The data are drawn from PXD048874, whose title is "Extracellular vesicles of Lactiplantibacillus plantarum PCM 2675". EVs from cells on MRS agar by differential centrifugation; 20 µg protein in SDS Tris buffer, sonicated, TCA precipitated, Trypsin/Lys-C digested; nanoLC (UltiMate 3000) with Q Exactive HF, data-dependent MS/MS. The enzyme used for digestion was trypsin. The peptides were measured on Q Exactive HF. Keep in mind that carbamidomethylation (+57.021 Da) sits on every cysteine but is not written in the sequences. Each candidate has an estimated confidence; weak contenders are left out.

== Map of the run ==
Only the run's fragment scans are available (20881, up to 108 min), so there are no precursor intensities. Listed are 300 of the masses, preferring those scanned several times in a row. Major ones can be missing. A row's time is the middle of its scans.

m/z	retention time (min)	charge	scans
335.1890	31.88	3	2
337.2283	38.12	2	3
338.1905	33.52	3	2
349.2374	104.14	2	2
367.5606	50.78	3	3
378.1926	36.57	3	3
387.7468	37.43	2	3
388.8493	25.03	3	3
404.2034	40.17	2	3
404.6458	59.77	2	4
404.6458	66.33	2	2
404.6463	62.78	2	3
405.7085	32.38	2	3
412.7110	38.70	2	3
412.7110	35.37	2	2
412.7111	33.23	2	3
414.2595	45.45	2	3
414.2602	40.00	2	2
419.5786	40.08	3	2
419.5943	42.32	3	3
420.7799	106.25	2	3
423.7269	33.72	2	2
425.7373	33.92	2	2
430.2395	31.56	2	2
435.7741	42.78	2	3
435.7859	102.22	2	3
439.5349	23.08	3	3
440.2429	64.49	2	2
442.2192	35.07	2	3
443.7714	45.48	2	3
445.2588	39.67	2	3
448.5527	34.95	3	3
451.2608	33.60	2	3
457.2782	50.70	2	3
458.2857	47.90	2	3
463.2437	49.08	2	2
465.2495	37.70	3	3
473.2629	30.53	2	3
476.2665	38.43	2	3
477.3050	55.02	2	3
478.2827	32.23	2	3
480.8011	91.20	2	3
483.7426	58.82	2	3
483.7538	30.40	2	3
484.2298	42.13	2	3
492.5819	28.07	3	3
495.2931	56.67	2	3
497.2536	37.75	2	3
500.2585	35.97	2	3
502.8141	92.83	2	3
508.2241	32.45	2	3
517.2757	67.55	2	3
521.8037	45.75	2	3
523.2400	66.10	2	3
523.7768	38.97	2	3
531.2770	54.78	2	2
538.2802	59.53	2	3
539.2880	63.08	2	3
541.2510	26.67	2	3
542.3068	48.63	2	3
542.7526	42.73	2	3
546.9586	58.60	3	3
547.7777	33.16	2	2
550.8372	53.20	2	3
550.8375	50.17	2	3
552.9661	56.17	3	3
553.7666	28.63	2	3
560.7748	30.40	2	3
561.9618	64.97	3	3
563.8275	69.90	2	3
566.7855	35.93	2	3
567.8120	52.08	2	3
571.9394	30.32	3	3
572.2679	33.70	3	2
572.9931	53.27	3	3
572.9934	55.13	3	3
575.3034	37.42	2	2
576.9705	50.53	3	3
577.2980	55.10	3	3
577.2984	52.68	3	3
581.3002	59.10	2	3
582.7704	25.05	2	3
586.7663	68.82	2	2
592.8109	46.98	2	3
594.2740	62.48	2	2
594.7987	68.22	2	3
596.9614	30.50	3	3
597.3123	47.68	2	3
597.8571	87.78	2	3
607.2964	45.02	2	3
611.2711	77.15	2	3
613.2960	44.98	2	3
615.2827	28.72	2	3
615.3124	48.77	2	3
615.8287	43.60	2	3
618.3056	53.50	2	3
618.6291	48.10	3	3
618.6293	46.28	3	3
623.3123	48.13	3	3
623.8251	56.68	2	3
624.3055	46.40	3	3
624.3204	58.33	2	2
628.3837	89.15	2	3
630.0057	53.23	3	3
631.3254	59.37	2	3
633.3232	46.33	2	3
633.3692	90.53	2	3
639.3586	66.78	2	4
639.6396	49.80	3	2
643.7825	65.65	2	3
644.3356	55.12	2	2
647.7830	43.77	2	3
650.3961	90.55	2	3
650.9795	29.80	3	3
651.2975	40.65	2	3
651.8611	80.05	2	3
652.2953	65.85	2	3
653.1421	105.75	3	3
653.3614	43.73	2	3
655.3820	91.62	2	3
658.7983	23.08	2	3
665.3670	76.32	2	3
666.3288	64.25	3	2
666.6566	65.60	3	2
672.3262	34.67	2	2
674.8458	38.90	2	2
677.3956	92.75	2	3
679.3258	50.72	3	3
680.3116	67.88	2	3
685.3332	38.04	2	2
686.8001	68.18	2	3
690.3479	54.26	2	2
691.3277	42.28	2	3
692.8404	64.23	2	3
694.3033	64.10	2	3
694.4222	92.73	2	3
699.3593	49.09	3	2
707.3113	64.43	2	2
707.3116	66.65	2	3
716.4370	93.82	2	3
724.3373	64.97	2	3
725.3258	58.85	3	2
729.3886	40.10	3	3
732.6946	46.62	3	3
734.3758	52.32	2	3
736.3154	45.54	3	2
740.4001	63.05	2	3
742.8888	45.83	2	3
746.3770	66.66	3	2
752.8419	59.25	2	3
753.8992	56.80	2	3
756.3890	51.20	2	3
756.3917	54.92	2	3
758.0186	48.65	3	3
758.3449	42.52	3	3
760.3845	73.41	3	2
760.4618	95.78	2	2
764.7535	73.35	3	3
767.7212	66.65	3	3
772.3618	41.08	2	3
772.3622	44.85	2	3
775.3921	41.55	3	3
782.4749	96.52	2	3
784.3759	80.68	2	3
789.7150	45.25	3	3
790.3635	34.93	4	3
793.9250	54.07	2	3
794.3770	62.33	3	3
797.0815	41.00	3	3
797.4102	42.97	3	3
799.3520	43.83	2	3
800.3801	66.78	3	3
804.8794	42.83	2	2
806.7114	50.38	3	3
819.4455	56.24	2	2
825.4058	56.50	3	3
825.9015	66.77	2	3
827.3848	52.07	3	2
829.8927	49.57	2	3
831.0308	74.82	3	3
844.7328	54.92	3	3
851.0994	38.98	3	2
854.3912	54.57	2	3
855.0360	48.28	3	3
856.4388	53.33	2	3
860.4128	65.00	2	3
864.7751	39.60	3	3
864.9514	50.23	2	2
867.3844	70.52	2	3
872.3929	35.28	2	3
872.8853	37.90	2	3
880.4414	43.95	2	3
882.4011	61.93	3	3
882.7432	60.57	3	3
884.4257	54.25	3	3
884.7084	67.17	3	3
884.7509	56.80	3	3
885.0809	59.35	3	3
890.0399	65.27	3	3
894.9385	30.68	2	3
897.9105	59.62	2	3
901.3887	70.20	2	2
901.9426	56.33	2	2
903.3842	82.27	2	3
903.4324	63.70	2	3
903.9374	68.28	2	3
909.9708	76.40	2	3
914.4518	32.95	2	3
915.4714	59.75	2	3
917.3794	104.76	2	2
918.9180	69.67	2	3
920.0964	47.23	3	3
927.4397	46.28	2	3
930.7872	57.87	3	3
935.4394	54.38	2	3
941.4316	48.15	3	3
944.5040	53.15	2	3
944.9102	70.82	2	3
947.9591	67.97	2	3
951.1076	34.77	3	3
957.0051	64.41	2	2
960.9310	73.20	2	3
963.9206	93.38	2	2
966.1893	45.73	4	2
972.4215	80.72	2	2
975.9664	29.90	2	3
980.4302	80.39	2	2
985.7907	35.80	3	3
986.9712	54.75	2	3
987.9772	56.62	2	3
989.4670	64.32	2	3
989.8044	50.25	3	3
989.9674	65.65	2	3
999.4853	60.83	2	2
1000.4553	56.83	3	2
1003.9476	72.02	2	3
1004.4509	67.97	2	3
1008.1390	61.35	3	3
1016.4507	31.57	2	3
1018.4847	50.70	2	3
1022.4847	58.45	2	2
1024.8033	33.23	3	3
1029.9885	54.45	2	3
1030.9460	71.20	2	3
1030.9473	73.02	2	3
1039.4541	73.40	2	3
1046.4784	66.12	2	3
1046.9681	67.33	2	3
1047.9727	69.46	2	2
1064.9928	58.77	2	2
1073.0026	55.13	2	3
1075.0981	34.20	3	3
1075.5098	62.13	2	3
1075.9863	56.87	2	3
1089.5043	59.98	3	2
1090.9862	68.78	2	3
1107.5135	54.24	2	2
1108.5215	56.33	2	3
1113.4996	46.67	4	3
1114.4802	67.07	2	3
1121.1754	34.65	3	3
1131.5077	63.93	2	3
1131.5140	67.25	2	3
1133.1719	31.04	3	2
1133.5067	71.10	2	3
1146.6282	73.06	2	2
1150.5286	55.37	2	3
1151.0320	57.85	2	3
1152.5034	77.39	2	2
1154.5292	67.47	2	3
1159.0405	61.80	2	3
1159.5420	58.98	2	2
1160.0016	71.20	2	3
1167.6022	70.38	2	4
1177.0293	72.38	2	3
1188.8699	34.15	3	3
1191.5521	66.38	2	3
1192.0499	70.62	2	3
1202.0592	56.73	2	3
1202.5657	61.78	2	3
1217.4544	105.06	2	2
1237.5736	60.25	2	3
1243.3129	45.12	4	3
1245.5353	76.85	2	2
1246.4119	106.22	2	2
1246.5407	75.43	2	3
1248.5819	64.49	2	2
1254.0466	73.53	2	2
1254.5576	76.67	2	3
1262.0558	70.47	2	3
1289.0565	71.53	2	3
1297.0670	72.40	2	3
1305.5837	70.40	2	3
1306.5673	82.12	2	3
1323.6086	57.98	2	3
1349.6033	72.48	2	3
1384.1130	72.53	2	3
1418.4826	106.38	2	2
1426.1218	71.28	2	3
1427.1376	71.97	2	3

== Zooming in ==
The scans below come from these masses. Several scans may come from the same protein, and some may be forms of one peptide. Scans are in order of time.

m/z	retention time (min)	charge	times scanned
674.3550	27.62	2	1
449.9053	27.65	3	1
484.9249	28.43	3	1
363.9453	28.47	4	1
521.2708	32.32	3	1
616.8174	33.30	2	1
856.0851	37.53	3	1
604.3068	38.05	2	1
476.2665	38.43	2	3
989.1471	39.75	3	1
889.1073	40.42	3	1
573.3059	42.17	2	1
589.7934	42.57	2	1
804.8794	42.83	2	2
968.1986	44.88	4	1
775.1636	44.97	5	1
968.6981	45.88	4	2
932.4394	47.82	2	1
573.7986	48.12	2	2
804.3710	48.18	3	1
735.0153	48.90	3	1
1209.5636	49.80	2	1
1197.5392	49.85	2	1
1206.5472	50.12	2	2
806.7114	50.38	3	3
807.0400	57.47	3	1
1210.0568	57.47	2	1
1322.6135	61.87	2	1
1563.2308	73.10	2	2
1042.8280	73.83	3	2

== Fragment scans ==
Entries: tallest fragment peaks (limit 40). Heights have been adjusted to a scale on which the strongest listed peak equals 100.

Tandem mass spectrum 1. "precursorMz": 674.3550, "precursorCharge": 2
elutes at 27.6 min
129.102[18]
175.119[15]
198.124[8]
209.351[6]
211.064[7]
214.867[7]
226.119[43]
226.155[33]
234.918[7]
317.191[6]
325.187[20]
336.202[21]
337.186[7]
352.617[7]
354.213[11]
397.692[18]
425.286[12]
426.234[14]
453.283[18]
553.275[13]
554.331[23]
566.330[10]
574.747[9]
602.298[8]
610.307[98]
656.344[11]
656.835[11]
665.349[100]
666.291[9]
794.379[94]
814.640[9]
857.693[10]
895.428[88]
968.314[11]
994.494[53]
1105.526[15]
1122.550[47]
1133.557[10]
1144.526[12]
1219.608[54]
Interpreted peaks: y1 (175.12), y7 (794.38), y7++ (397.69), y8 (895.43), y9 (994.49), y10 (1122.55), y11 (1219.61), y11++ (610.31), b2 (226.16), b3 (354.21), b4 (453.28), b5 (554.33), y10-NH3 (1105.53), b3-H2O (336.20), b3-NH3 (337.19), b6-H2O++ (317.19), a4 (425.29), precursor-H2O++ (665.35), PQ-CO internal (198.12), PQ internal (226.12), PQV internal (325.19), PQVT internal (426.23)
Suggested sequence: KPQVTPQSGSYR (almost certain, 99%)

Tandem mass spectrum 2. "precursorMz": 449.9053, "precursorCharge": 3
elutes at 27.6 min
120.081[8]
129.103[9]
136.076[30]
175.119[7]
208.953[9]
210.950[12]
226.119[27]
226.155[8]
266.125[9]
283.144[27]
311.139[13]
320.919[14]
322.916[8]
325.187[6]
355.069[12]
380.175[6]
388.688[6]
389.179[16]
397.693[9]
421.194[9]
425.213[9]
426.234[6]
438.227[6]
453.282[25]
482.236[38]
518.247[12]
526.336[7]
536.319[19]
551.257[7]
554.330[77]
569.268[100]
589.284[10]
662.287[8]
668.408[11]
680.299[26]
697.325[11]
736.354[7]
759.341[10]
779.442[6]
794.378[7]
The same neutral mass as scan 1, at another charge and at about the same time. Shared peaks include scan 1's b2, b4, b5, y1, y7 and y7++.
Interpreted peaks: y1 (175.12), y3 (425.21), y4 (482.24), y5 (569.27), y6 (697.33), y7 (794.38), y7++ (397.69), b2 (226.16), b4 (453.28), b5 (554.33), b7 (779.44), y5-H2O (551.26), y6-NH3 (680.30), y7-H2O++ (388.69), y7-NH3++ (389.18), b5-H2O (536.32), a5 (526.34), PQ internal (226.12), PQV internal (325.19), PQVT internal (426.23), immonium Y (136.08)
Suggested sequence: KPQVTPQSGSYR (almost certain, 99%)

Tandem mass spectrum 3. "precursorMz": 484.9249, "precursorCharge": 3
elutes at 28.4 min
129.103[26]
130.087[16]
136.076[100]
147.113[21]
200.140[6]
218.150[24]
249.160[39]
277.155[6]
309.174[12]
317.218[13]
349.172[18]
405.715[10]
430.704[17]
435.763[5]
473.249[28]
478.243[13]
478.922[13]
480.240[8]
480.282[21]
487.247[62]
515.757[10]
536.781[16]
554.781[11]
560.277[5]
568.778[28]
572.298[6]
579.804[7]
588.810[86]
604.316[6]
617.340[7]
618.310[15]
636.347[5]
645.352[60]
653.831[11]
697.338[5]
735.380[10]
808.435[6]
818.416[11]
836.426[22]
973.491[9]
Interpreted peaks: y1 (147.11), y2 (218.15), y3 (317.22), y4 (480.28), y5 (617.34), y5++ (309.17), y11++ (588.81), y12++ (645.35), b2 (277.16), b7 (735.38), b8 (836.43), b9 (973.49), b9++ (487.25), b10++ (568.78), b11++ (618.31), b12++ (653.83), y1-H2O (129.10), y1-NH3 (130.09), y2-H2O (200.14), y10-NH3++ (536.78), y11-H2O++ (579.80), y12-H2O++ (636.35), b8-H2O (818.42), b9-H2O++ (478.24), a2 (249.16), a8 (808.44), precursor-H2O+++ (478.92), immonium Y (136.08)
Suggested sequence: YLSRSGATHYVAK (almost certain, 99%)

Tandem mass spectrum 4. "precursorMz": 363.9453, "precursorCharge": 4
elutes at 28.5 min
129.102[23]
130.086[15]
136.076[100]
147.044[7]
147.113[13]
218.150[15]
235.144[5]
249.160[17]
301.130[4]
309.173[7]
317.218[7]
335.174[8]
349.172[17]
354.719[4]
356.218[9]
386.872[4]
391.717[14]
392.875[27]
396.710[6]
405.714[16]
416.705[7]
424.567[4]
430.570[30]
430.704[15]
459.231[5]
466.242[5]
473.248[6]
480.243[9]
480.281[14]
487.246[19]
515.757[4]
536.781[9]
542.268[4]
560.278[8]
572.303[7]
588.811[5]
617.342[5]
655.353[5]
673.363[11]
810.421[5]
Same neutral mass as scan 3, in a different charge state and at about the same time. Recurring here: scan 3's b9++, y1, y2, y3, y4, y5, y5++ and y11++.
Interpreted peaks: y1 (147.11), y2 (218.15), y3 (317.22), y4 (480.28), y5 (617.34), y5++ (309.17), y11++ (588.81), y11+++ (392.88), y12+++ (430.57), b9++ (487.25), y1-H2O (129.10), y1-NH3 (130.09), y10-NH3++ (536.78), a2 (249.16), HY internal (301.13), immonium Y (136.08)
Suggested sequence: YLSRSGATHYVAK (almost certain, 99%)

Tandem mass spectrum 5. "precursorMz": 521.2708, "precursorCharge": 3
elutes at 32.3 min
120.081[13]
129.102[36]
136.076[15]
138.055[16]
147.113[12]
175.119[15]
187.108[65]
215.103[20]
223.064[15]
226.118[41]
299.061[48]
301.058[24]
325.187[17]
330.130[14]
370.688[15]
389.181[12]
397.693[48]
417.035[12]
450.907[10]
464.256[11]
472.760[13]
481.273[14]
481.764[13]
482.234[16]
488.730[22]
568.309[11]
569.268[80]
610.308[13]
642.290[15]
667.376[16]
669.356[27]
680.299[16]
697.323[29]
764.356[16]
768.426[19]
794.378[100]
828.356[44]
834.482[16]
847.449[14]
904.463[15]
Against scan 1, this peptide measures about 214.10 Da heavier. Recurring here: scan 1's y1, y7, y7++ and y11++. Moved by the same mass: scan 1's b3 to 568.31 (b5 here), b4 to 667.38 (b6 here), b5 to 768.43 (b7 here).
Interpreted peaks: y1 (175.12), y4 (482.23), y5 (569.27), y6 (697.32), y7 (794.38), y7++ (397.69), y11++ (610.31), b2 (215.10), b5 (568.31), b6 (667.38), b7 (768.43), y6-NH3 (680.30), y7-NH3++ (389.18), b3-H2O (325.19), a2 (187.11), PQ internal (226.12), immonium Y (136.08)
Suggested sequence: VDKPQVTPQSGSYR (almost certain, 99%)

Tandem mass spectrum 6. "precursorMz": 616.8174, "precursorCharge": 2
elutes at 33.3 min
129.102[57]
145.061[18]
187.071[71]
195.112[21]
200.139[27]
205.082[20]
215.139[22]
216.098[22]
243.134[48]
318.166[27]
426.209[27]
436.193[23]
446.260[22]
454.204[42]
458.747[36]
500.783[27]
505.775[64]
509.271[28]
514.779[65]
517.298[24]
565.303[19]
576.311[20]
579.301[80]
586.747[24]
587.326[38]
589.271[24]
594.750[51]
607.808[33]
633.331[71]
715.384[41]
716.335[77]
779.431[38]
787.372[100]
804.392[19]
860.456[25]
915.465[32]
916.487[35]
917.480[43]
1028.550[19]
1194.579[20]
Interpreted peaks: y2 (205.08), y3 (318.17), y4 (446.26), y5 (517.30), y7 (779.43), y8 (916.49), y8++ (458.75), y9++ (509.27), b2 (145.06), b3 (216.10), b5 (454.20), b7 (716.34), b8 (787.37), b9 (915.47), b10 (1028.55), b10++ (514.78), b11++ (579.30), y2-H2O (187.07), b5-H2O (436.19), b10-H2O++ (505.78), a5 (426.21), precursor-H2O++ (607.81), AK internal (200.14), LE-CO internal (215.14), LE internal (243.13)
Suggested sequence: SGATHYVAKLEG (almost certain, 99%)

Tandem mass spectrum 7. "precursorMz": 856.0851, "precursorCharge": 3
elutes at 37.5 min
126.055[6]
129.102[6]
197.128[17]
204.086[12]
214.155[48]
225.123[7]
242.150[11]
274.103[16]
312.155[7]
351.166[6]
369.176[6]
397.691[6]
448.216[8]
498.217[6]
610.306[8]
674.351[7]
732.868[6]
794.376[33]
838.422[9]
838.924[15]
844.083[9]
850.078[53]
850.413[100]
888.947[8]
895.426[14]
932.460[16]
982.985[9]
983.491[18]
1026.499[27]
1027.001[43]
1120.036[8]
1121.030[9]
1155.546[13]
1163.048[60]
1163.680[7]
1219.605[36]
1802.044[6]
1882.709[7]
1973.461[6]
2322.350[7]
Against scan 5, the neutral mass is about 1004.44 Da heavier. Recurring here: that scan's y7, y7++ and y11++.
Interpreted peaks: y7 (794.38), y7++ (397.69), y8 (895.43), y8++ (448.22), y11 (1219.61), y11++ (610.31), y12++ (674.35), y15++ (838.42), y16++ (888.95), y17++ (932.46), y18++ (982.99), y19++ (1026.50), y22++ (1163.05), b2 (242.15), b2-NH3 (225.12), b3-NH3 (312.16), b4-NH3 (369.18), b5-NH3 (498.22), a2 (214.16), precursor-H2O+++ (850.08), precursor-NH3+++ (850.41), SGE internal (274.10), y15++ isotope (838.92), y18++ isotope (983.49), y19++ isotope (1027.00)
Suggested sequence: QISGESTSTNVDKPQVTPQSGSYR (highly likely, 90%)

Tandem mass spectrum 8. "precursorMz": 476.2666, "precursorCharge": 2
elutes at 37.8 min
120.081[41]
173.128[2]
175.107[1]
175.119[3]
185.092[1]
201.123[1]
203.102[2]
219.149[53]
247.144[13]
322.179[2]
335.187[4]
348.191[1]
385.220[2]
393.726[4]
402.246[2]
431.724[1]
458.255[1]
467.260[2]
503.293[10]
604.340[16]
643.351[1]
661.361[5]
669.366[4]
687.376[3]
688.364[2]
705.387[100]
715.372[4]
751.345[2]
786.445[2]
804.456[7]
Interpreted peaks: y1 (175.12), y3 (402.25), y4 (503.29), y5 (604.34), y6 (705.39), y7 (804.46), b2 (247.14), b3 (348.19), y3-NH3 (385.22), y6-H2O (687.38), y6-NH3 (688.36), y7-H2O (786.45), y7-H2O++ (393.73), a2 (219.15), precursor-H2O++ (467.26), VT-CO internal (173.13), TT-CO internal (175.11), TT-H2O internal (185.09), VT internal (201.12), TT internal (203.10), immonium F (120.08)
Suggested sequence: FVTTTNIR (almost certain, 99%)

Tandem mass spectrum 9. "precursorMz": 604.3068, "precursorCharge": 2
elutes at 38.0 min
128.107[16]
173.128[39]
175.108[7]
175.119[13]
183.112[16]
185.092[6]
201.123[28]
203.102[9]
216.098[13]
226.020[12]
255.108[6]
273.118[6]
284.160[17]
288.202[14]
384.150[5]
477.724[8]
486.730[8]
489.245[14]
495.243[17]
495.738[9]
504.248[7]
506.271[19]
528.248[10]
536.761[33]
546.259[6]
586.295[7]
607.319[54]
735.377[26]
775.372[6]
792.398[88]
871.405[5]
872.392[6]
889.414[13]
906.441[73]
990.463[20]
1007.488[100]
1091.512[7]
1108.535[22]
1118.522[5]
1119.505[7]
Interpreted peaks: y1 (175.12), y2 (288.20), y3 (506.27), y4 (607.32), y5 (735.38), y6 (792.40), y7 (906.44), y8 (1007.49), y8++ (504.25), y9 (1108.54), b2 (201.12), y3-NH3 (489.25), y6-NH3 (775.37), y7-NH3 (889.41), y8-NH3 (990.46), y8-H2O++ (495.24), y8-NH3++ (495.74), y9-NH3 (1091.51), y9-NH3++ (546.26), b2-H2O (183.11), b3-H2O (284.16), a2 (173.13), TT-CO internal (175.11), TT-H2O internal (185.09), TT internal (203.10), TN internal (216.10), TNG-H2O internal (255.11), TNG internal (273.12)
Suggested sequence: VTTNGQTW(+31.99)LR (highly likely, 90%)

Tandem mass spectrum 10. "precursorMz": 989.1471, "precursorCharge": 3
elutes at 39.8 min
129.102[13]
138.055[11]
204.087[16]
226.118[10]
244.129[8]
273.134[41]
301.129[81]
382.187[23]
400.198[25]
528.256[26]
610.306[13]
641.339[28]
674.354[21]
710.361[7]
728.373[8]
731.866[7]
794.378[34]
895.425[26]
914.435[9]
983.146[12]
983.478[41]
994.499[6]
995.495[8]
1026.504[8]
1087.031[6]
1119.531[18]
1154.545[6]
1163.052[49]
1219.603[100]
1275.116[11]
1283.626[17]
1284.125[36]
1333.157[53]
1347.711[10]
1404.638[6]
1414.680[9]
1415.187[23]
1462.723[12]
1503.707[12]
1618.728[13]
Against scan 7, this peptide measures about 399.19 Da heavier. Recurring here: that scan's y7, y8, y11, y11++, y12++, y19++ and y22++. Moved by the same mass: that scan's b2 to 641.34 (b5 here).
Interpreted peaks: y7 (794.38), y8 (895.43), y9 (994.50), y11 (1219.60), y11++ (610.31), y12 (1347.71), y12++ (674.35), y13 (1462.72), y13++ (731.87), y19++ (1026.50), y21++ (1119.53), y22++ (1163.05), y24++ (1283.63), y25++ (1333.16), y26++ (1414.68), b2 (301.13), b3 (400.20), b4 (528.26), b5 (641.34), b6 (728.37), b8 (914.44), b13 (1404.64), b14 (1503.71), b15 (1618.73), y22-NH3++ (1154.55), y24-NH3++ (1275.12), b3-H2O (382.19), b6-H2O (710.36), a2 (273.13), precursor-H2O+++ (983.15), precursor-NH3+++ (983.48), PQ internal (226.12), DK internal (244.13), y9 isotope (995.50), y24++ isotope (1284.13), y26++ isotope (1415.19)
Suggested sequence: HYVQISGESTSTNVDKPQVTPQSGSYR (almost certain, 99%)

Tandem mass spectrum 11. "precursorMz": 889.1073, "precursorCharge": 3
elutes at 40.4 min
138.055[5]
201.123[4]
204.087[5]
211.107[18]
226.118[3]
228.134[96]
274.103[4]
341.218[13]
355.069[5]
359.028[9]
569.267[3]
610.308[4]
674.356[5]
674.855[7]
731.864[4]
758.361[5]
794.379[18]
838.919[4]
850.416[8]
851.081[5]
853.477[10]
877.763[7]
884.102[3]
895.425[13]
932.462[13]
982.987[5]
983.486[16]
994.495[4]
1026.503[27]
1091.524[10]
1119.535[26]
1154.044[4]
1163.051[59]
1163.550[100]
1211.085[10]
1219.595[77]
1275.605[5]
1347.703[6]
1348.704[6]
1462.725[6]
Compared with scan 7, this peptide measures about 99.07 Da heavier. Recurring here: that scan's y8, y11, y11++, y12++, y17++, y18++, y19++ and y22++. Shifted by that mass: that scan's b2 to 341.22 (b3 here).
Interpreted peaks: y5 (569.27), y7 (794.38), y8 (895.43), y9 (994.50), y11 (1219.60), y11++ (610.31), y12 (1347.70), y12++ (674.36), y13 (1462.73), y13++ (731.86), y17++ (932.46), y18++ (982.99), y19++ (1026.50), y21++ (1119.54), y22++ (1163.05), b2 (228.13), b3 (341.22), y22-H2O++ (1154.04), y23-NH3++ (1211.09), b2-NH3 (211.11), IS internal (201.12), PQ internal (226.12), SGE internal (274.10), y12++ isotope (674.86), y22++ isotope (1163.55), y12 isotope (1348.70)
Suggested sequence: VQISGESTSTNVDKPQVTPQSGSYR (almost certain, 99%)

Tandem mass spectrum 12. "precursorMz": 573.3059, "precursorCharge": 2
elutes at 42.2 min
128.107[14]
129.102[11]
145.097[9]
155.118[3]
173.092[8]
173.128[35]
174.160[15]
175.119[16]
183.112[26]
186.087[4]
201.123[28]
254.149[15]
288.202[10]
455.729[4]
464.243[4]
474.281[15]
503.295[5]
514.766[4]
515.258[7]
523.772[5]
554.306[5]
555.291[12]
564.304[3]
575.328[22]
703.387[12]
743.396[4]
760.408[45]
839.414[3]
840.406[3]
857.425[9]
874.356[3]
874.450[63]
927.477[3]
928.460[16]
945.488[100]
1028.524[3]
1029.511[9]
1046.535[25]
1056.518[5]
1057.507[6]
Interpreted peaks: y1 (175.12), y2 (288.20), y3 (474.28), y4 (575.33), y5 (703.39), y6 (760.41), y7 (874.45), y8 (945.49), y9 (1046.54), y9++ (523.77), b2 (201.12), y7-NH3 (857.43), y8-H2O (927.48), y8-NH3 (928.46), y8-H2O++ (464.24), y9-H2O (1028.52), y9-NH3 (1029.51), y9-H2O++ (514.77), y9-NH3++ (515.26), b2-H2O (183.11), b3-H2O (254.15), a2 (173.13), precursor-H2O++ (564.30), TA-CO internal (145.10), TA internal (173.09), AN internal (186.09)
Suggested sequence: VTANGQTWLR (almost certain, 99%)

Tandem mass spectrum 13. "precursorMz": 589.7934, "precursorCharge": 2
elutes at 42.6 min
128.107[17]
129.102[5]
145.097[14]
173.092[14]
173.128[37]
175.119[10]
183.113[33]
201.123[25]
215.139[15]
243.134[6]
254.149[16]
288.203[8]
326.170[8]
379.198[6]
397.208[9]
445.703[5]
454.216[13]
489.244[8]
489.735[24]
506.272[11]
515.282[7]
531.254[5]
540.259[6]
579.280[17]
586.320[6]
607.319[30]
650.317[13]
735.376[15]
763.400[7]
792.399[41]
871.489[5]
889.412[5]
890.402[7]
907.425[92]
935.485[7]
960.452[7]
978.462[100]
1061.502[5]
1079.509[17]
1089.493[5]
Interpreted peaks: y1 (175.12), y2 (288.20), y3 (506.27), y4 (607.32), y5 (735.38), y6 (792.40), y7 (907.43), y7++ (454.22), y8 (978.46), y8++ (489.74), y9 (1079.51), y9++ (540.26), b2 (201.12), y3-NH3 (489.24), y7-H2O (889.41), y7-NH3 (890.40), y7-NH3++ (445.70), y8-H2O (960.45), y9-H2O (1061.50), y9-H2O++ (531.25), b2-H2O (183.11), b3-H2O (254.15), a2 (173.13), TA-CO internal (145.10), TA internal (173.09)
Suggested sequence: VTADGQTW(+31.99)LR (highly likely, 90%)

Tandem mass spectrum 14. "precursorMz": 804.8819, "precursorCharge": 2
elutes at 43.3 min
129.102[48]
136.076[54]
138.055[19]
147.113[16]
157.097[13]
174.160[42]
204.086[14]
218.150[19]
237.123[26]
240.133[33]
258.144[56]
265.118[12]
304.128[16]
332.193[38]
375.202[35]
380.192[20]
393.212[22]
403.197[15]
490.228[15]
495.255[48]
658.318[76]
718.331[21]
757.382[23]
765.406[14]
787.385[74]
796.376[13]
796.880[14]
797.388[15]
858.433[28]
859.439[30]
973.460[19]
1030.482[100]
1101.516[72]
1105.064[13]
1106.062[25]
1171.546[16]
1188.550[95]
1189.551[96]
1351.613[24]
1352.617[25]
Interpreted peaks: y1 (147.11), y2 (218.15), y3 (332.19), y4 (495.26), y5 (658.32), y6 (757.38), y7 (858.43), y8 (973.46), y9 (1030.48), y10 (1101.52), y11 (1188.55), y12 (1351.61), b2 (157.10), b3 (258.14), b3-H2O (240.13), b4-H2O (403.20), b5-H2O (490.23), a2 (129.10), TY-CO internal (237.12), TY internal (265.12), immonium Y (136.08), y7 isotope (859.44), y11 isotope (1189.55), y12 isotope (1352.62)
Suggested sequence: VGTYSAGDTVYYNAK (almost certain, 99%)

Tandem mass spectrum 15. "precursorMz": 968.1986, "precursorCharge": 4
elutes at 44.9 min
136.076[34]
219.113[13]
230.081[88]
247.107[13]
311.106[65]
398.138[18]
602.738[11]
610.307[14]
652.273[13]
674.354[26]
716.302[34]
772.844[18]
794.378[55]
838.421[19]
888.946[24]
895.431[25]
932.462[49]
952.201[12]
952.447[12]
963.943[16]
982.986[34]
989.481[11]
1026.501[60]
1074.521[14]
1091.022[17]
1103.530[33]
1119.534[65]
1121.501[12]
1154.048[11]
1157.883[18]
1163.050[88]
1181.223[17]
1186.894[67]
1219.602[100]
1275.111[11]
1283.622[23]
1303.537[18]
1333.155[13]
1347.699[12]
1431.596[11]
Interpreted peaks: y7 (794.38), y8 (895.43), y11 (1219.60), y11++ (610.31), y12 (1347.70), y12++ (674.35), y15++ (838.42), y16++ (888.95), y17++ (932.46), y18++ (982.99), y19++ (1026.50), y20++ (1091.02), y21++ (1119.53), y22++ (1163.05), y24++ (1283.62), y25++ (1333.16), y30+++ (1074.52), y31+++ (1103.53), y32+++ (1157.88), y33+++ (1186.89), b2 (311.11), b3 (398.14), b10++ (602.74), b11 (1303.54), b11++ (652.27), b12 (1431.60), b12++ (716.30), b13++ (772.84), y22-H2O++ (1154.05), y24-NH3++ (1275.11), b2-CH4SO (247.11), immonium Y (136.08)
Suggested sequence: YM(+15.99)SYSGAQHYVQISGESTSTNVDKPQVTPQSGSYR at M+1 (almost certain, 99%)

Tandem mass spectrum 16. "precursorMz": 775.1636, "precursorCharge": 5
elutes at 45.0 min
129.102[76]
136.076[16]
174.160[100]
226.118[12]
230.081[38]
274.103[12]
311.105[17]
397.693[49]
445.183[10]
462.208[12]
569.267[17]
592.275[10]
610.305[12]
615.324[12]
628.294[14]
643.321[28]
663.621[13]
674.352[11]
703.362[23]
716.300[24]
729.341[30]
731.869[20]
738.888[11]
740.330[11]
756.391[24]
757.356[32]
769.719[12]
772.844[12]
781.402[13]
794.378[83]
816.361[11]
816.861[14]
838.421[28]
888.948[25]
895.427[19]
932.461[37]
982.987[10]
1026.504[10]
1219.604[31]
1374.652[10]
Interpreted peaks: y5 (569.27), y7 (794.38), y7++ (397.69), y8 (895.43), y11 (1219.60), y11++ (610.31), y12++ (674.35), y13++ (731.87), y14++ (781.40), y15++ (838.42), y16++ (888.95), y17++ (932.46), y18++ (982.99), y19++ (1026.50), b2 (311.11), b12++ (716.30), b13++ (772.84), b14++ (816.36), PQ internal (226.12), SGE internal (274.10), immonium Y (136.08), b14++ isotope (816.86)
Suggested sequence: YM(+15.99)SYSGAQHYVQISGESTSTNVDKPQVTPQSGSYR at M+3 (highly likely, 90%)

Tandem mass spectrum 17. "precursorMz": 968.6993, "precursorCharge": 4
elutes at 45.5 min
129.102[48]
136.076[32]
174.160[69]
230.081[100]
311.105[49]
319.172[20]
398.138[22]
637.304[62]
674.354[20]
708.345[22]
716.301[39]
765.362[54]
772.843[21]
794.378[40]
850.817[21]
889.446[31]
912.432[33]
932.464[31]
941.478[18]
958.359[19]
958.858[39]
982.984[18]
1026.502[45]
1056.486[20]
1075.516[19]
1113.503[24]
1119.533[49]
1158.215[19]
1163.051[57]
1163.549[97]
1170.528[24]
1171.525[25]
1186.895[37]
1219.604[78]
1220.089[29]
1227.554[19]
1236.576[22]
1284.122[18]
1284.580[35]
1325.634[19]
Interpreted peaks: y7 (794.38), y11 (1219.60), y12++ (674.35), y17++ (932.46), y18++ (982.98), y19++ (1026.50), y21++ (1119.53), y22++ (1163.05), y33+++ (1186.90), b2 (311.11), b3 (398.14), b12++ (716.30), b13++ (772.84), immonium Y (136.08), y22++ isotope (1163.55)
Suggested sequence: YM(+15.99)SYSGAQHYVQISGESTSTNVDKPQVTPQSGSYR at M+3 (highly likely, 90%)

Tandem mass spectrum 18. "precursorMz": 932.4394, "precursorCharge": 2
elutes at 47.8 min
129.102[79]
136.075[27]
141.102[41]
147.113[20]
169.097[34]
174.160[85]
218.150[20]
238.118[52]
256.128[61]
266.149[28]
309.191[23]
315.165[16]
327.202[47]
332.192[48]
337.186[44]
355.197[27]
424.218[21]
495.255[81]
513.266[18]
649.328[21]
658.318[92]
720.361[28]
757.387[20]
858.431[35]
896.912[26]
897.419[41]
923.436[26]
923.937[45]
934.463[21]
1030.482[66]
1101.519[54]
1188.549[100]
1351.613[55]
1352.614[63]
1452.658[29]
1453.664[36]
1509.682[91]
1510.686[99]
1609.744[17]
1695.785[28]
Relative to scan 14, the neutral mass is about 255.12 Da heavier. Shared peaks include scan 14's y4, y5, y6, y7, y9, y10, y11 and y12. Shifted by that mass: that scan's b3 to 513.27 (b6 here).
Interpreted peaks: y1 (147.11), y2 (218.15), y3 (332.19), y4 (495.26), y5 (658.32), y6 (757.39), y7 (858.43), y9 (1030.48), y10 (1101.52), y11 (1188.55), y12 (1351.61), y13 (1452.66), y14 (1509.68), y16 (1695.79), b2 (169.10), b3 (256.13), b4 (355.20), b6 (513.27), y1-H2O (129.10), y3-NH3 (315.17), b3-H2O (238.12), b4-H2O (337.19), a2 (141.10), a4 (327.20), precursor-H2O++ (923.44), immonium Y (136.08), precursor-H2O++ isotope (923.94), y12 isotope (1352.61), y13 isotope (1453.66), y14 isotope (1510.69)
Suggested sequence: APSVGTYSAGDTVYYNAK (almost certain, 99%)

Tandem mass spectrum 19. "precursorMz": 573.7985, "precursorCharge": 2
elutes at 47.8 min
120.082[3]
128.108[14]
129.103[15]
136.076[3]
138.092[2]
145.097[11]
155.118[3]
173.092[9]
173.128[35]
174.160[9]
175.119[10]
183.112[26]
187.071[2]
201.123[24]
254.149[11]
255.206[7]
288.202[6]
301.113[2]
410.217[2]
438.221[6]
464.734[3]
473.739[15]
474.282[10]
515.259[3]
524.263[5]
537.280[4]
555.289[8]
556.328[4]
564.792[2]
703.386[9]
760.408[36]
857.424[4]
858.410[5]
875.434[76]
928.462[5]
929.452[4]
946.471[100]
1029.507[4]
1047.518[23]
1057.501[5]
Against scan 13, this peptide measures about 31.99 Da lighter. The peaks in common include that scan's b2, y1 and y2. Moved by the same mass, divided by the ion's charge: that scan's y3 to 474.28, y5 to 703.39, y6 to 760.41, y7 to 875.43, y7++ to 438.22.
Interpreted peaks: y1 (175.12), y2 (288.20), y3 (474.28), y5 (703.39), y6 (760.41), y7 (875.43), y7++ (438.22), y8 (946.47), y8++ (473.74), y9 (1047.52), y9++ (524.26), b2 (201.12), y7-H2O (857.42), y7-NH3 (858.41), y8-H2O (928.46), y8-NH3 (929.45), y8-H2O++ (464.73), y9-H2O (1029.51), y9-H2O++ (515.26), b2-H2O (183.11), b3-H2O (254.15), a2 (173.13), precursor-H2O++ (564.79), TA-CO internal (145.10), TA internal (173.09), AD internal (187.07), DGQ internal (301.11)
Suggested sequence: VTADGQTWLR (almost certain, 99%)

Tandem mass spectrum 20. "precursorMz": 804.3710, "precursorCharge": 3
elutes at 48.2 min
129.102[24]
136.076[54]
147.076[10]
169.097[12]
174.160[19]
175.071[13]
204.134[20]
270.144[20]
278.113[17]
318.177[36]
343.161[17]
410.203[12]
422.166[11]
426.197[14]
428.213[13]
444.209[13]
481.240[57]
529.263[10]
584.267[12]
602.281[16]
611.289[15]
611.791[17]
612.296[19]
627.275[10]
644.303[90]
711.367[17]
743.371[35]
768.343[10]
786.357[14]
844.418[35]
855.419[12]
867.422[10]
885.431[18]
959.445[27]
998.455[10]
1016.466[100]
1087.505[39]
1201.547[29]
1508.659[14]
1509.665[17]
Interpreted peaks: y2 (204.13), y3 (318.18), y4 (481.24), y5 (644.30), y6 (743.37), y7 (844.42), y8 (959.45), y9 (1016.47), y10 (1087.51), y11 (1201.55), y14 (1508.66), b2 (175.07), b4 (343.16), b5 (444.21), b7 (602.28), y1-H2O (129.10), y5-NH3 (627.28), y9-H2O (998.46), b5-H2O (426.20), b7-H2O (584.27), b9-H2O (786.36), b10-H2O (885.43), a2 (147.08), PA internal (169.10), PAT internal (270.14), YN internal (278.11), GSYN internal (422.17), PATSA internal (428.21), PATSAT internal (529.26), immonium Y (136.08), y14 isotope (1509.67)
Suggested sequence: SSPATSATTVGSYNAGDTVYYNGK (almost certain, 99%)

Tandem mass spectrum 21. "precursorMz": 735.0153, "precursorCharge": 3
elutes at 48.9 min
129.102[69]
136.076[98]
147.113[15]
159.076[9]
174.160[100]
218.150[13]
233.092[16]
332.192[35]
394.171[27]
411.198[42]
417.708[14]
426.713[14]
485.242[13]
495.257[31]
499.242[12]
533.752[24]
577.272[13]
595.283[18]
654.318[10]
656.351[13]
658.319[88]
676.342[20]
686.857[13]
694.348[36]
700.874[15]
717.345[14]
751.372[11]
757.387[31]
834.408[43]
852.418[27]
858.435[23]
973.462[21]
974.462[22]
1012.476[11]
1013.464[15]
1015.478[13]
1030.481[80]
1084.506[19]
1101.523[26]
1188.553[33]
Against scan 18, this peptide measures about 339.16 Da heavier. Recurring here: that scan's y3, y4, y5, y6, y7, y9, y10 and y11. Shifted by that mass: that scan's b3 to 595.28 (b7 here), b4 to 694.35 (b8 here), b6 to 852.42 (b10 here).
Interpreted peaks: y1 (147.11), y2 (218.15), y3 (332.19), y4 (495.26), y5 (658.32), y6 (757.39), y7 (858.44), y8 (973.46), y9 (1030.48), y10 (1101.52), y11 (1188.55), b5 (411.20), b7 (595.28), b8 (694.35), b9 (751.37), b10 (852.42), b11 (1015.48), y1-H2O (129.10), y9-H2O (1012.48), y9-NH3 (1013.46), b5-NH3 (394.17), b7-H2O (577.27), b8-H2O (676.34), b10-H2O (834.41), b12-H2O (1084.51), GT internal (159.08), immonium Y (136.08), y8 isotope (974.46)
Suggested sequence: PAGNAPSVGTYSAGDTVYYNAK (almost certain, 99%)

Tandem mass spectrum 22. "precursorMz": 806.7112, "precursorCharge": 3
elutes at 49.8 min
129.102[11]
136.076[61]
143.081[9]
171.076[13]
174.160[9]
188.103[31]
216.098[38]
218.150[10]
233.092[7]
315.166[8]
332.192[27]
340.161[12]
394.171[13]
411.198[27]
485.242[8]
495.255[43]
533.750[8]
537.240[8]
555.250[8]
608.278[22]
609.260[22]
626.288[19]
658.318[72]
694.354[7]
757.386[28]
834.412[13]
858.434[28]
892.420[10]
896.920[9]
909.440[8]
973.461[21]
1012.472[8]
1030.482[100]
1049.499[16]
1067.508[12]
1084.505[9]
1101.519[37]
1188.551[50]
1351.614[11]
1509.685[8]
Compared with scan 21, this peptide measures about 215.09 Da heavier. Recurring here: that scan's y4, y5, y6, y7, y8, y9, y10 and y11. Shifted by that mass: that scan's b5 to 626.29 (b7 here), b8 to 909.44 (b10 here), b10 to 1067.51 (b12 here).
Interpreted peaks: y2 (218.15), y3 (332.19), y4 (495.26), y5 (658.32), y6 (757.39), y7 (858.43), y8 (973.46), y9 (1030.48), y10 (1101.52), y11 (1188.55), y12 (1351.61), y14 (1509.69), y17++ (896.92), b2 (216.10), b6 (555.25), b7 (626.29), b10 (909.44), b12 (1067.51), y1-H2O (129.10), y3-NH3 (315.17), y9-H2O (1012.47), b6-H2O (537.24), b7-H2O (608.28), b7-NH3 (609.26), b10-NH3 (892.42), b12-H2O (1049.50), a2 (188.10), PAGN internal (340.16), PAGNA internal (411.20), immonium Y (136.08)
Suggested sequence: NTPAGNAPSVGTYSAGDTVYYNAK (almost certain, 99%)

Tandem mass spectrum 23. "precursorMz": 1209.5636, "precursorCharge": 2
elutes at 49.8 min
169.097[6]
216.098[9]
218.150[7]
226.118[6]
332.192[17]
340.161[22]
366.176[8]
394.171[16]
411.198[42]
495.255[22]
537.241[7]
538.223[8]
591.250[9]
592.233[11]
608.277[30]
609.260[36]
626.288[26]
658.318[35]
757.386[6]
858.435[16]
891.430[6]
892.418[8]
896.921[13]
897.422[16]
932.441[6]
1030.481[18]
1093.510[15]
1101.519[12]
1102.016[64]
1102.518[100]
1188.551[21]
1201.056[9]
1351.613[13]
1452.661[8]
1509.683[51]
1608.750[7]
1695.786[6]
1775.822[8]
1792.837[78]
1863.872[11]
Same neutral mass as scan 22, in a different charge state and at about the same time. Shared peaks include that scan's y6, y7, y9, y10, y11, y12, y14 and y17++.
Interpreted peaks: y2 (218.15), y3 (332.19), y4 (495.26), y5 (658.32), y6 (757.39), y7 (858.44), y9 (1030.48), y10 (1101.52), y11 (1188.55), y12 (1351.61), y13 (1452.66), y14 (1509.68), y15 (1608.75), y16 (1695.79), y17 (1792.84), y17++ (896.92), y18 (1863.87), y18++ (932.44), y22++ (1102.02), b2 (216.10), b7 (626.29), y17-NH3 (1775.82), y22-NH3++ (1093.51), b4-H2O (366.18), b6-H2O (537.24), b6-NH3 (538.22), b7-H2O (608.28), b7-NH3 (609.26), b10-H2O (891.43), b10-NH3 (892.42), precursor-NH3++ (1201.06), PA internal (169.10), PAG internal (226.12), PAGN internal (340.16), PAGNA internal (411.20), y17++ isotope (897.42), y22++ isotope (1102.52)
Suggested sequence: NTPAGNAPSVGTYSAGDTVYYNAK (almost certain, 99%)

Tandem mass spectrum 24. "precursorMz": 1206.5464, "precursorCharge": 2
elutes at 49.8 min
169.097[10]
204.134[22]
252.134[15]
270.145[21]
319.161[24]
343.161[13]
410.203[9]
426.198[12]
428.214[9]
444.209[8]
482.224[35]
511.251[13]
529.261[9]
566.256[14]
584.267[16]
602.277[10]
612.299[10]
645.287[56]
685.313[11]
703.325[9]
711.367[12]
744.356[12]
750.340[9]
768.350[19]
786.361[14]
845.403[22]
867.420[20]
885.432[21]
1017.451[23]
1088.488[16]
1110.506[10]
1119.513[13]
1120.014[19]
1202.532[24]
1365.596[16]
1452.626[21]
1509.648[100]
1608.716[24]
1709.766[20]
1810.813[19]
Compared with scan 20, the neutral mass is about 0.99 Da heavier. Shared peaks include that scan's b4, b5, b7 and y2. Moved by the same mass: scan 20's y3 to 319.16, y4 to 482.22, y5 to 645.29, y6 to 744.36, y7 to 845.40.
Interpreted peaks: y2 (204.13), y3 (319.16), y4 (482.22), y5 (645.29), y6 (744.36), y7 (845.40), y9 (1017.45), y10 (1088.49), y11 (1202.53), y12 (1365.60), y13 (1452.63), y14 (1509.65), y15 (1608.72), y16 (1709.77), y17 (1810.81), y22++ (1119.51), b4 (343.16), b5 (444.21), b7 (602.28), b8 (703.33), y22-H2O++ (1110.51), b5-H2O (426.20), b7-H2O (584.27), b8-H2O (685.31), b9-H2O (786.36), b10-H2O (885.43), PA internal (169.10), PAT-H2O internal (252.13), PAT internal (270.15), PATSA internal (428.21), PATSAT internal (529.26), y22++ isotope (1120.01)
Suggested sequence: SSPATSATTVGSYNAGDTVYYN(+0.98)GK (almost certain, 99%)

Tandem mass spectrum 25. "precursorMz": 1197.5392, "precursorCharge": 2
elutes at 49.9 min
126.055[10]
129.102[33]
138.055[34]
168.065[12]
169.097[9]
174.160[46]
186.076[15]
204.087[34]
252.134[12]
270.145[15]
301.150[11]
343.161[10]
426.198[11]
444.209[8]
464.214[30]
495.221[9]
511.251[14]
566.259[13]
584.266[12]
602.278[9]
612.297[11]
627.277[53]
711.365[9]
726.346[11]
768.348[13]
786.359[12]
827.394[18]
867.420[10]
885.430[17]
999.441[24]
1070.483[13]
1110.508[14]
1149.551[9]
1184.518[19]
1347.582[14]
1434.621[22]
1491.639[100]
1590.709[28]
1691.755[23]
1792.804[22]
Compared with scan 20, the neutral mass is about 17.03 Da lighter. Shared peaks include scan 20's b4, b5 and b7. Shifted by that mass: scan 20's y3 to 301.15, y4 to 464.21, y5 to 627.28, y6 to 726.35, y7 to 827.39.
Interpreted peaks: y3 (301.15), y4 (464.21), y5 (627.28), y6 (726.35), y7 (827.39), y9 (999.44), y10 (1070.48), y11 (1184.52), y12 (1347.58), y13 (1434.62), y14 (1491.64), y15 (1590.71), y16 (1691.76), y17 (1792.80), y22++ (1110.51), b4 (343.16), b5 (444.21), b7 (602.28), y1-H2O (129.10), b5-H2O (426.20), b7-H2O (584.27), b9-H2O (786.36), b10-H2O (885.43), PA internal (169.10), PAT-H2O internal (252.13), PAT internal (270.15)
Suggested sequence: SSPATSATTVGSYNAGDTVYYN(-17.03)GK (more likely than not, 70%); alternatively something else (less likely, 30%)

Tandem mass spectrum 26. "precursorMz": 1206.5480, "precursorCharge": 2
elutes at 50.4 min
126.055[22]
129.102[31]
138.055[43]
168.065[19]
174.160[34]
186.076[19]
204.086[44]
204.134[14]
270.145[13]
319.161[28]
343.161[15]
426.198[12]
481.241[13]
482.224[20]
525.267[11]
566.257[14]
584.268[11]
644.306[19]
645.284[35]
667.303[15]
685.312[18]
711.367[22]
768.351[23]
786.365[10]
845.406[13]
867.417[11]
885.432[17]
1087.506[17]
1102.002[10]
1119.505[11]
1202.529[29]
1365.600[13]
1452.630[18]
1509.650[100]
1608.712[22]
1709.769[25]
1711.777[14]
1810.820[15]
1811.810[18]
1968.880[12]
Same precursor as scan 24. Recurring here: that scan's y11, y12, y13, y14, y15, y16, y17 and y22++.
Interpreted peaks: y2 (204.13), y3 (319.16), y4 (482.22), y5 (645.28), y7 (845.41), y11 (1202.53), y12 (1365.60), y13 (1452.63), y14 (1509.65), y15 (1608.71), y16 (1709.77), y17 (1810.82), y19 (1968.88), y22++ (1119.51), b4 (343.16), y1-H2O (129.10), b5-H2O (426.20), b7-H2O (584.27), b8-H2O (685.31), b9-H2O (786.37), b10-H2O (885.43), PAT internal (270.15), y17 isotope (1811.81)
Suggested sequence: SSPATSATTVGSYNAGDTVYYN(+0.98)GK (almost certain, 99%)

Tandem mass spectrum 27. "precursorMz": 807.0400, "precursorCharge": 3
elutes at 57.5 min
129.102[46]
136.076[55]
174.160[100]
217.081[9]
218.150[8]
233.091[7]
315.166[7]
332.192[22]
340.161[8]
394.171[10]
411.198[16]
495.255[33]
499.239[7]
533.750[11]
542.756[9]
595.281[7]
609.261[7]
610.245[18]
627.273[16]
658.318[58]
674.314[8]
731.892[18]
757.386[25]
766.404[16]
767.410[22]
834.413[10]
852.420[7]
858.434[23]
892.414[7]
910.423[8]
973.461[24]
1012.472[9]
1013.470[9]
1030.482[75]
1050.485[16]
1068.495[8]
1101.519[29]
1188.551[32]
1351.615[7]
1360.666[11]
Against scan 23, the neutral mass is about 0.99 Da heavier. Recurring here: that scan's y4, y5, y6, y7, y9, y10, y11 and y12. Moved by the same mass: scan 23's b2 to 217.08, b7 to 627.27.
Interpreted peaks: y2 (218.15), y3 (332.19), y4 (495.26), y5 (658.32), y6 (757.39), y7 (858.43), y8 (973.46), y9 (1030.48), y10 (1101.52), y11 (1188.55), y12 (1351.62), b2 (217.08), b7 (627.27), b10 (910.42), b12 (1068.50), y1-H2O (129.10), y3-NH3 (315.17), y9-H2O (1012.47), b7-H2O (609.26), b7-NH3 (610.25), b10-H2O (892.41), b12-H2O (1050.49), PAGN internal (340.16), PAGNA internal (411.20), immonium Y (136.08), y9-H2O isotope (1013.47)
Suggested sequence: N(+0.98)TPAGNAPSVGTYSAGDTVYYNAK (almost certain, 98%)

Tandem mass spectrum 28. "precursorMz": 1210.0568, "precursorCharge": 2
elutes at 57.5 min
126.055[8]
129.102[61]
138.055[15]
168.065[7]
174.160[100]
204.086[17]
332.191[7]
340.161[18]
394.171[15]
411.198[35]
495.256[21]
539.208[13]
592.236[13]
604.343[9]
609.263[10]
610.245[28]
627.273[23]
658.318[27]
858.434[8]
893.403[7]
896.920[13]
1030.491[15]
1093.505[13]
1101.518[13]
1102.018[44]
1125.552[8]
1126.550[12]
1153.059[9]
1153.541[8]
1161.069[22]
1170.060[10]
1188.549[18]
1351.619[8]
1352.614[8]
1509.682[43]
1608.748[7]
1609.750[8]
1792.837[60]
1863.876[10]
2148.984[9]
Same neutral mass as scan 27, at another charge and at about the same time. The peaks in common include scan 27's y3, y4, y5, y7, y9, y10, y11 and y12.
Interpreted peaks: y3 (332.19), y4 (495.26), y5 (658.32), y7 (858.43), y9 (1030.49), y10 (1101.52), y11 (1188.55), y12 (1351.62), y14 (1509.68), y15 (1608.75), y17 (1792.84), y17++ (896.92), y18 (1863.88), y22++ (1102.02), b7 (627.27), y1-H2O (129.10), y22-NH3++ (1093.51), b6-NH3 (539.21), b7-H2O (609.26), b7-NH3 (610.25), b10-NH3 (893.40), PAGN internal (340.16), PAGNA internal (411.20), y12 isotope (1352.61), y15 isotope (1609.75)
Suggested sequence: N(+0.98)TPAGNAPSVGTYSAGDTVYYNAK (highly likely, 85%); alternatively NTPAGN(+0.98)APSVGTYSAGDTVYYNAK (less likely, 5%)

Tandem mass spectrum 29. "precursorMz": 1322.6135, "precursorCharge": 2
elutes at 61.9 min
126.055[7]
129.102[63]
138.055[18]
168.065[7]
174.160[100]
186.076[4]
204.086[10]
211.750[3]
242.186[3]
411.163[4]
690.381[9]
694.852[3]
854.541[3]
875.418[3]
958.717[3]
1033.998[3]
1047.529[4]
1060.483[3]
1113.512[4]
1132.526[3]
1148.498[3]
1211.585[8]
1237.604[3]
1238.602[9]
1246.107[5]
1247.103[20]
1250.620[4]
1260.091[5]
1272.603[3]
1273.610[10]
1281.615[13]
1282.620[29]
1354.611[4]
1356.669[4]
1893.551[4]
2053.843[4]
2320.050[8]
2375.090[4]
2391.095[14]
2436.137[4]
Interpreted peaks: none made
Suggested sequence: no peptide assigned

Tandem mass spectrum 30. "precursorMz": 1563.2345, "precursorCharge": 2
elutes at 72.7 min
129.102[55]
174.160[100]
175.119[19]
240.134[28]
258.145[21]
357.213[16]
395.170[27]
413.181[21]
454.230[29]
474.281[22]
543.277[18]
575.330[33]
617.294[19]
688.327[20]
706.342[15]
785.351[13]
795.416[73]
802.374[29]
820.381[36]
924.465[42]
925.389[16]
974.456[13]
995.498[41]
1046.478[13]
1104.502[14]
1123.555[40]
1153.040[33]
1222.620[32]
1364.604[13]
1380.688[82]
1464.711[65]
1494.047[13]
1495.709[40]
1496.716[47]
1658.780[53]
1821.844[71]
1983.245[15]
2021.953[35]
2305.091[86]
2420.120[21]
Interpreted peaks: y1 (175.12), y3 (474.28), y4 (575.33), y6 (795.42), y7 (924.47), y8 (995.50), y9 (1123.56), y10 (1222.62), y12 (1380.69), y13 (1495.71), y14 (1658.78), y15 (1821.84), y17 (2021.95), y20 (2305.09), y20++ (1153.04), b3 (258.15), b4 (357.21), b6 (543.28), b7 (706.34), b8 (820.38), b10 (974.46), b3-H2O (240.13), b7-H2O (688.33), b8-H2O (802.37), y13 isotope (1496.72)
Suggested sequence: ASVVGEYNPGETVYYN(+0.98)GTVQAEGYTWLR at M+1 (highly likely, 90%)

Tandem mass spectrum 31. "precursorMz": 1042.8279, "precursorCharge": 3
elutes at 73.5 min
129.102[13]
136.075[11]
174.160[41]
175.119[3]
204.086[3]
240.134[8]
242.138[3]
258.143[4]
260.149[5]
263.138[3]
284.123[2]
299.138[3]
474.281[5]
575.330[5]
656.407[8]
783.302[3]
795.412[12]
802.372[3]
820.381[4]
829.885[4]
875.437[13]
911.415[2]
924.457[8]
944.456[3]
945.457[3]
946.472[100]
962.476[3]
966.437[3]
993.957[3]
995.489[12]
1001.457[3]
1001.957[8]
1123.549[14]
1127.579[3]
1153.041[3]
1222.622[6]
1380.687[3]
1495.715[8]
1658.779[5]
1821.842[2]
Interpreted peaks: y1 (175.12), y3 (474.28), y4 (575.33), y6 (795.41), y7 (924.46), y8 (995.49), y9 (1123.55), y10 (1222.62), y12 (1380.69), y13 (1495.72), y14 (1658.78), y14++ (829.89), y15 (1821.84), y15++ (911.42), y20++ (1153.04), b3 (258.14), b8 (820.38), b3-H2O (240.13), b8-H2O (802.37), PGE internal (284.12), immonium Y (136.08)
Suggested sequence: ASVVGEYNPGETVYYN(+0.98)GTVQAEGYTWLR at M+2 (highly likely, 90%)

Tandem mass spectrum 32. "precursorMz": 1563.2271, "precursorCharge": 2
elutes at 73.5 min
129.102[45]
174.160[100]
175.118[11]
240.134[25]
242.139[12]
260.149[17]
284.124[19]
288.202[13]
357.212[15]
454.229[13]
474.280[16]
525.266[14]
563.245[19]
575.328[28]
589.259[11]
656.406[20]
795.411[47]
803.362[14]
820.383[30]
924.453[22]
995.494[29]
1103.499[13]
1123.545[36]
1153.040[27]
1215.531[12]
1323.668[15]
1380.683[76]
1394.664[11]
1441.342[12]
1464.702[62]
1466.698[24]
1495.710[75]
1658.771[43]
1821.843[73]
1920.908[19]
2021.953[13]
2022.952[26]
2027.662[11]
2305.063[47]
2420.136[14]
Interpreted peaks: y1 (175.12), y2 (288.20), y3 (474.28), y4 (575.33), y6 (795.41), y7 (924.45), y8 (995.49), y9 (1123.55), y11 (1323.67), y12 (1380.68), y13 (1495.71), y14 (1658.77), y15 (1821.84), y16 (1920.91), y17 (2021.95), y20 (2305.06), y20++ (1153.04), b4 (357.21), b8 (820.38), b11 (1103.50), b3-H2O (240.13), b6-H2O (525.27), b8-NH3 (803.36), PGE internal (284.12), y17 isotope (2022.95)
Suggested sequence: ASVVGEYNPGETVYYN(+0.98)GTVQAEGYTWLR at M+1 (highly likely, 90%)

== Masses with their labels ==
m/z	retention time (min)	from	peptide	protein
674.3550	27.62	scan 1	KPQVTPQSGSYR	SH3 domain-containing protein (A0AAX1KBQ8)
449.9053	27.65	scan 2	KPQVTPQSGSYR	SH3 domain-containing protein (A0AAX1KBQ8)
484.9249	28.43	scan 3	YLSRSGATHYVAK	SH3 domain-containing protein (A0AAX1KBQ8)
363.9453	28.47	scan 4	YLSRSGATHYVAK	SH3 domain-containing protein (A0AAX1KBQ8)
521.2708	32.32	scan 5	VDKPQVTPQSGSYR	SH3 domain-containing protein (A0AAX1KBQ8)
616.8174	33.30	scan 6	SGATHYVAKLEG	SH3 domain-containing protein (A0AAX1KBQ8)
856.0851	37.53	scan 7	QISGESTSTNVDKPQVTPQSGSYR	SH3 domain-containing protein (A0AAX1KBQ8)
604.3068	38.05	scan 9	VTTNGQTW(+31.99)LR	SH3 domain-containing protein (A0AAX1KBQ8)
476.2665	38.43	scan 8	FVTTTNIR	SH3 domain-containing protein (A0AAX1KBQ8)
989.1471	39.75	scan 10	HYVQISGESTSTNVDKPQVTPQSGSYR	SH3 domain-containing protein (A0AAX1KBQ8)
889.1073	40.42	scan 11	VQISGESTSTNVDKPQVTPQSGSYR	SH3 domain-containing protein (A0AAX1KBQ8)
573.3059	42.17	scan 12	VTANGQTWLR	SH3 domain-containing protein (A0AAX1KBQ8)
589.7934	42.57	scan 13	VTADGQTW(+31.99)LR	SH3 domain-containing protein (A0AAX1KBQ8) (or a close relative)
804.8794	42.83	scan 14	VGTYSAGDTVYYNAK	SH3 domain-containing protein (A0AAX1KBQ8)
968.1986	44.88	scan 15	YM(+15.99)SYSGAQHYVQISGESTSTNVDKPQVTPQSGSYR at M+1	SH3 domain-containing protein (A0AAX1KBQ8)
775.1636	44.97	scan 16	YM(+15.99)SYSGAQHYVQISGESTSTNVDKPQVTPQSGSYR at M+3	SH3 domain-containing protein (A0AAX1KBQ8)
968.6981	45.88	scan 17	YM(+15.99)SYSGAQHYVQISGESTSTNVDKPQVTPQSGSYR at M+3	SH3 domain-containing protein (A0AAX1KBQ8)
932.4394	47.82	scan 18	APSVGTYSAGDTVYYNAK	SH3 domain-containing protein (A0AAX1KBQ8)
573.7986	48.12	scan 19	VTADGQTWLR	SH3 domain-containing protein (A0AAX1KBQ8) (or a close relative)
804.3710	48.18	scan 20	SSPATSATTVGSYNAGDTVYYNGK	SH3 domain-containing protein (A0AAX1KBQ8)
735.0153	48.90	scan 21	PAGNAPSVGTYSAGDTVYYNAK	SH3 domain-containing protein (A0AAX1KBQ8)
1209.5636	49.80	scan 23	NTPAGNAPSVGTYSAGDTVYYNAK	SH3 domain-containing protein (A0AAX1KBQ8)
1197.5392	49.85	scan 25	SSPATSATTVGSYNAGDTVYYN(-17.03)GK (uncertain)	SH3 domain-containing protein (A0AAX1KBQ8), if the peptide is right
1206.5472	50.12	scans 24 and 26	SSPATSATTVGSYNAGDTVYYN(+0.98)GK	SH3 domain-containing protein (A0AAX1KBQ8)
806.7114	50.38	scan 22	NTPAGNAPSVGTYSAGDTVYYNAK	SH3 domain-containing protein (A0AAX1KBQ8)
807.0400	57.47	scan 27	N(+0.98)TPAGNAPSVGTYSAGDTVYYNAK	SH3 domain-containing protein (A0AAX1KBQ8)
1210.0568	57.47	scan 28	N(+0.98)TPAGNAPSVGTYSAGDTVYYNAK (site uncertain)	SH3 domain-containing protein (A0AAX1KBQ8)
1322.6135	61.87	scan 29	unassigned	-
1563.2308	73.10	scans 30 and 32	ASVVGEYNPGETVYYN(+0.98)GTVQAEGYTWLR at M+1	SH3 domain-containing protein (A0AAX1KBQ8)
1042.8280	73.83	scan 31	ASVVGEYNPGETVYYN(+0.98)GTVQAEGYTWLR at M+2	SH3 domain-containing protein (A0AAX1KBQ8)

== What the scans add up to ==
- Scans 1, 2, 3, 4, 5, 6, 7, 8, 9, 10, 11, 12, 13, 14, 15, 16, 17, 18, 19, 20, 21, 22, 23, 24, 26, 27, 28, 30, 31 and 32: 18 peptides of SH3 domain-containing protein (JH395_04225, A0AAX1KBQ8, Lactiplantibacillus plantarum). These scans cover residues 582-650, 659-692, 728-735 and 742-785 of its 785 residues. 1 of the peptides could also come from a close relative. Scan 25 may belong here too.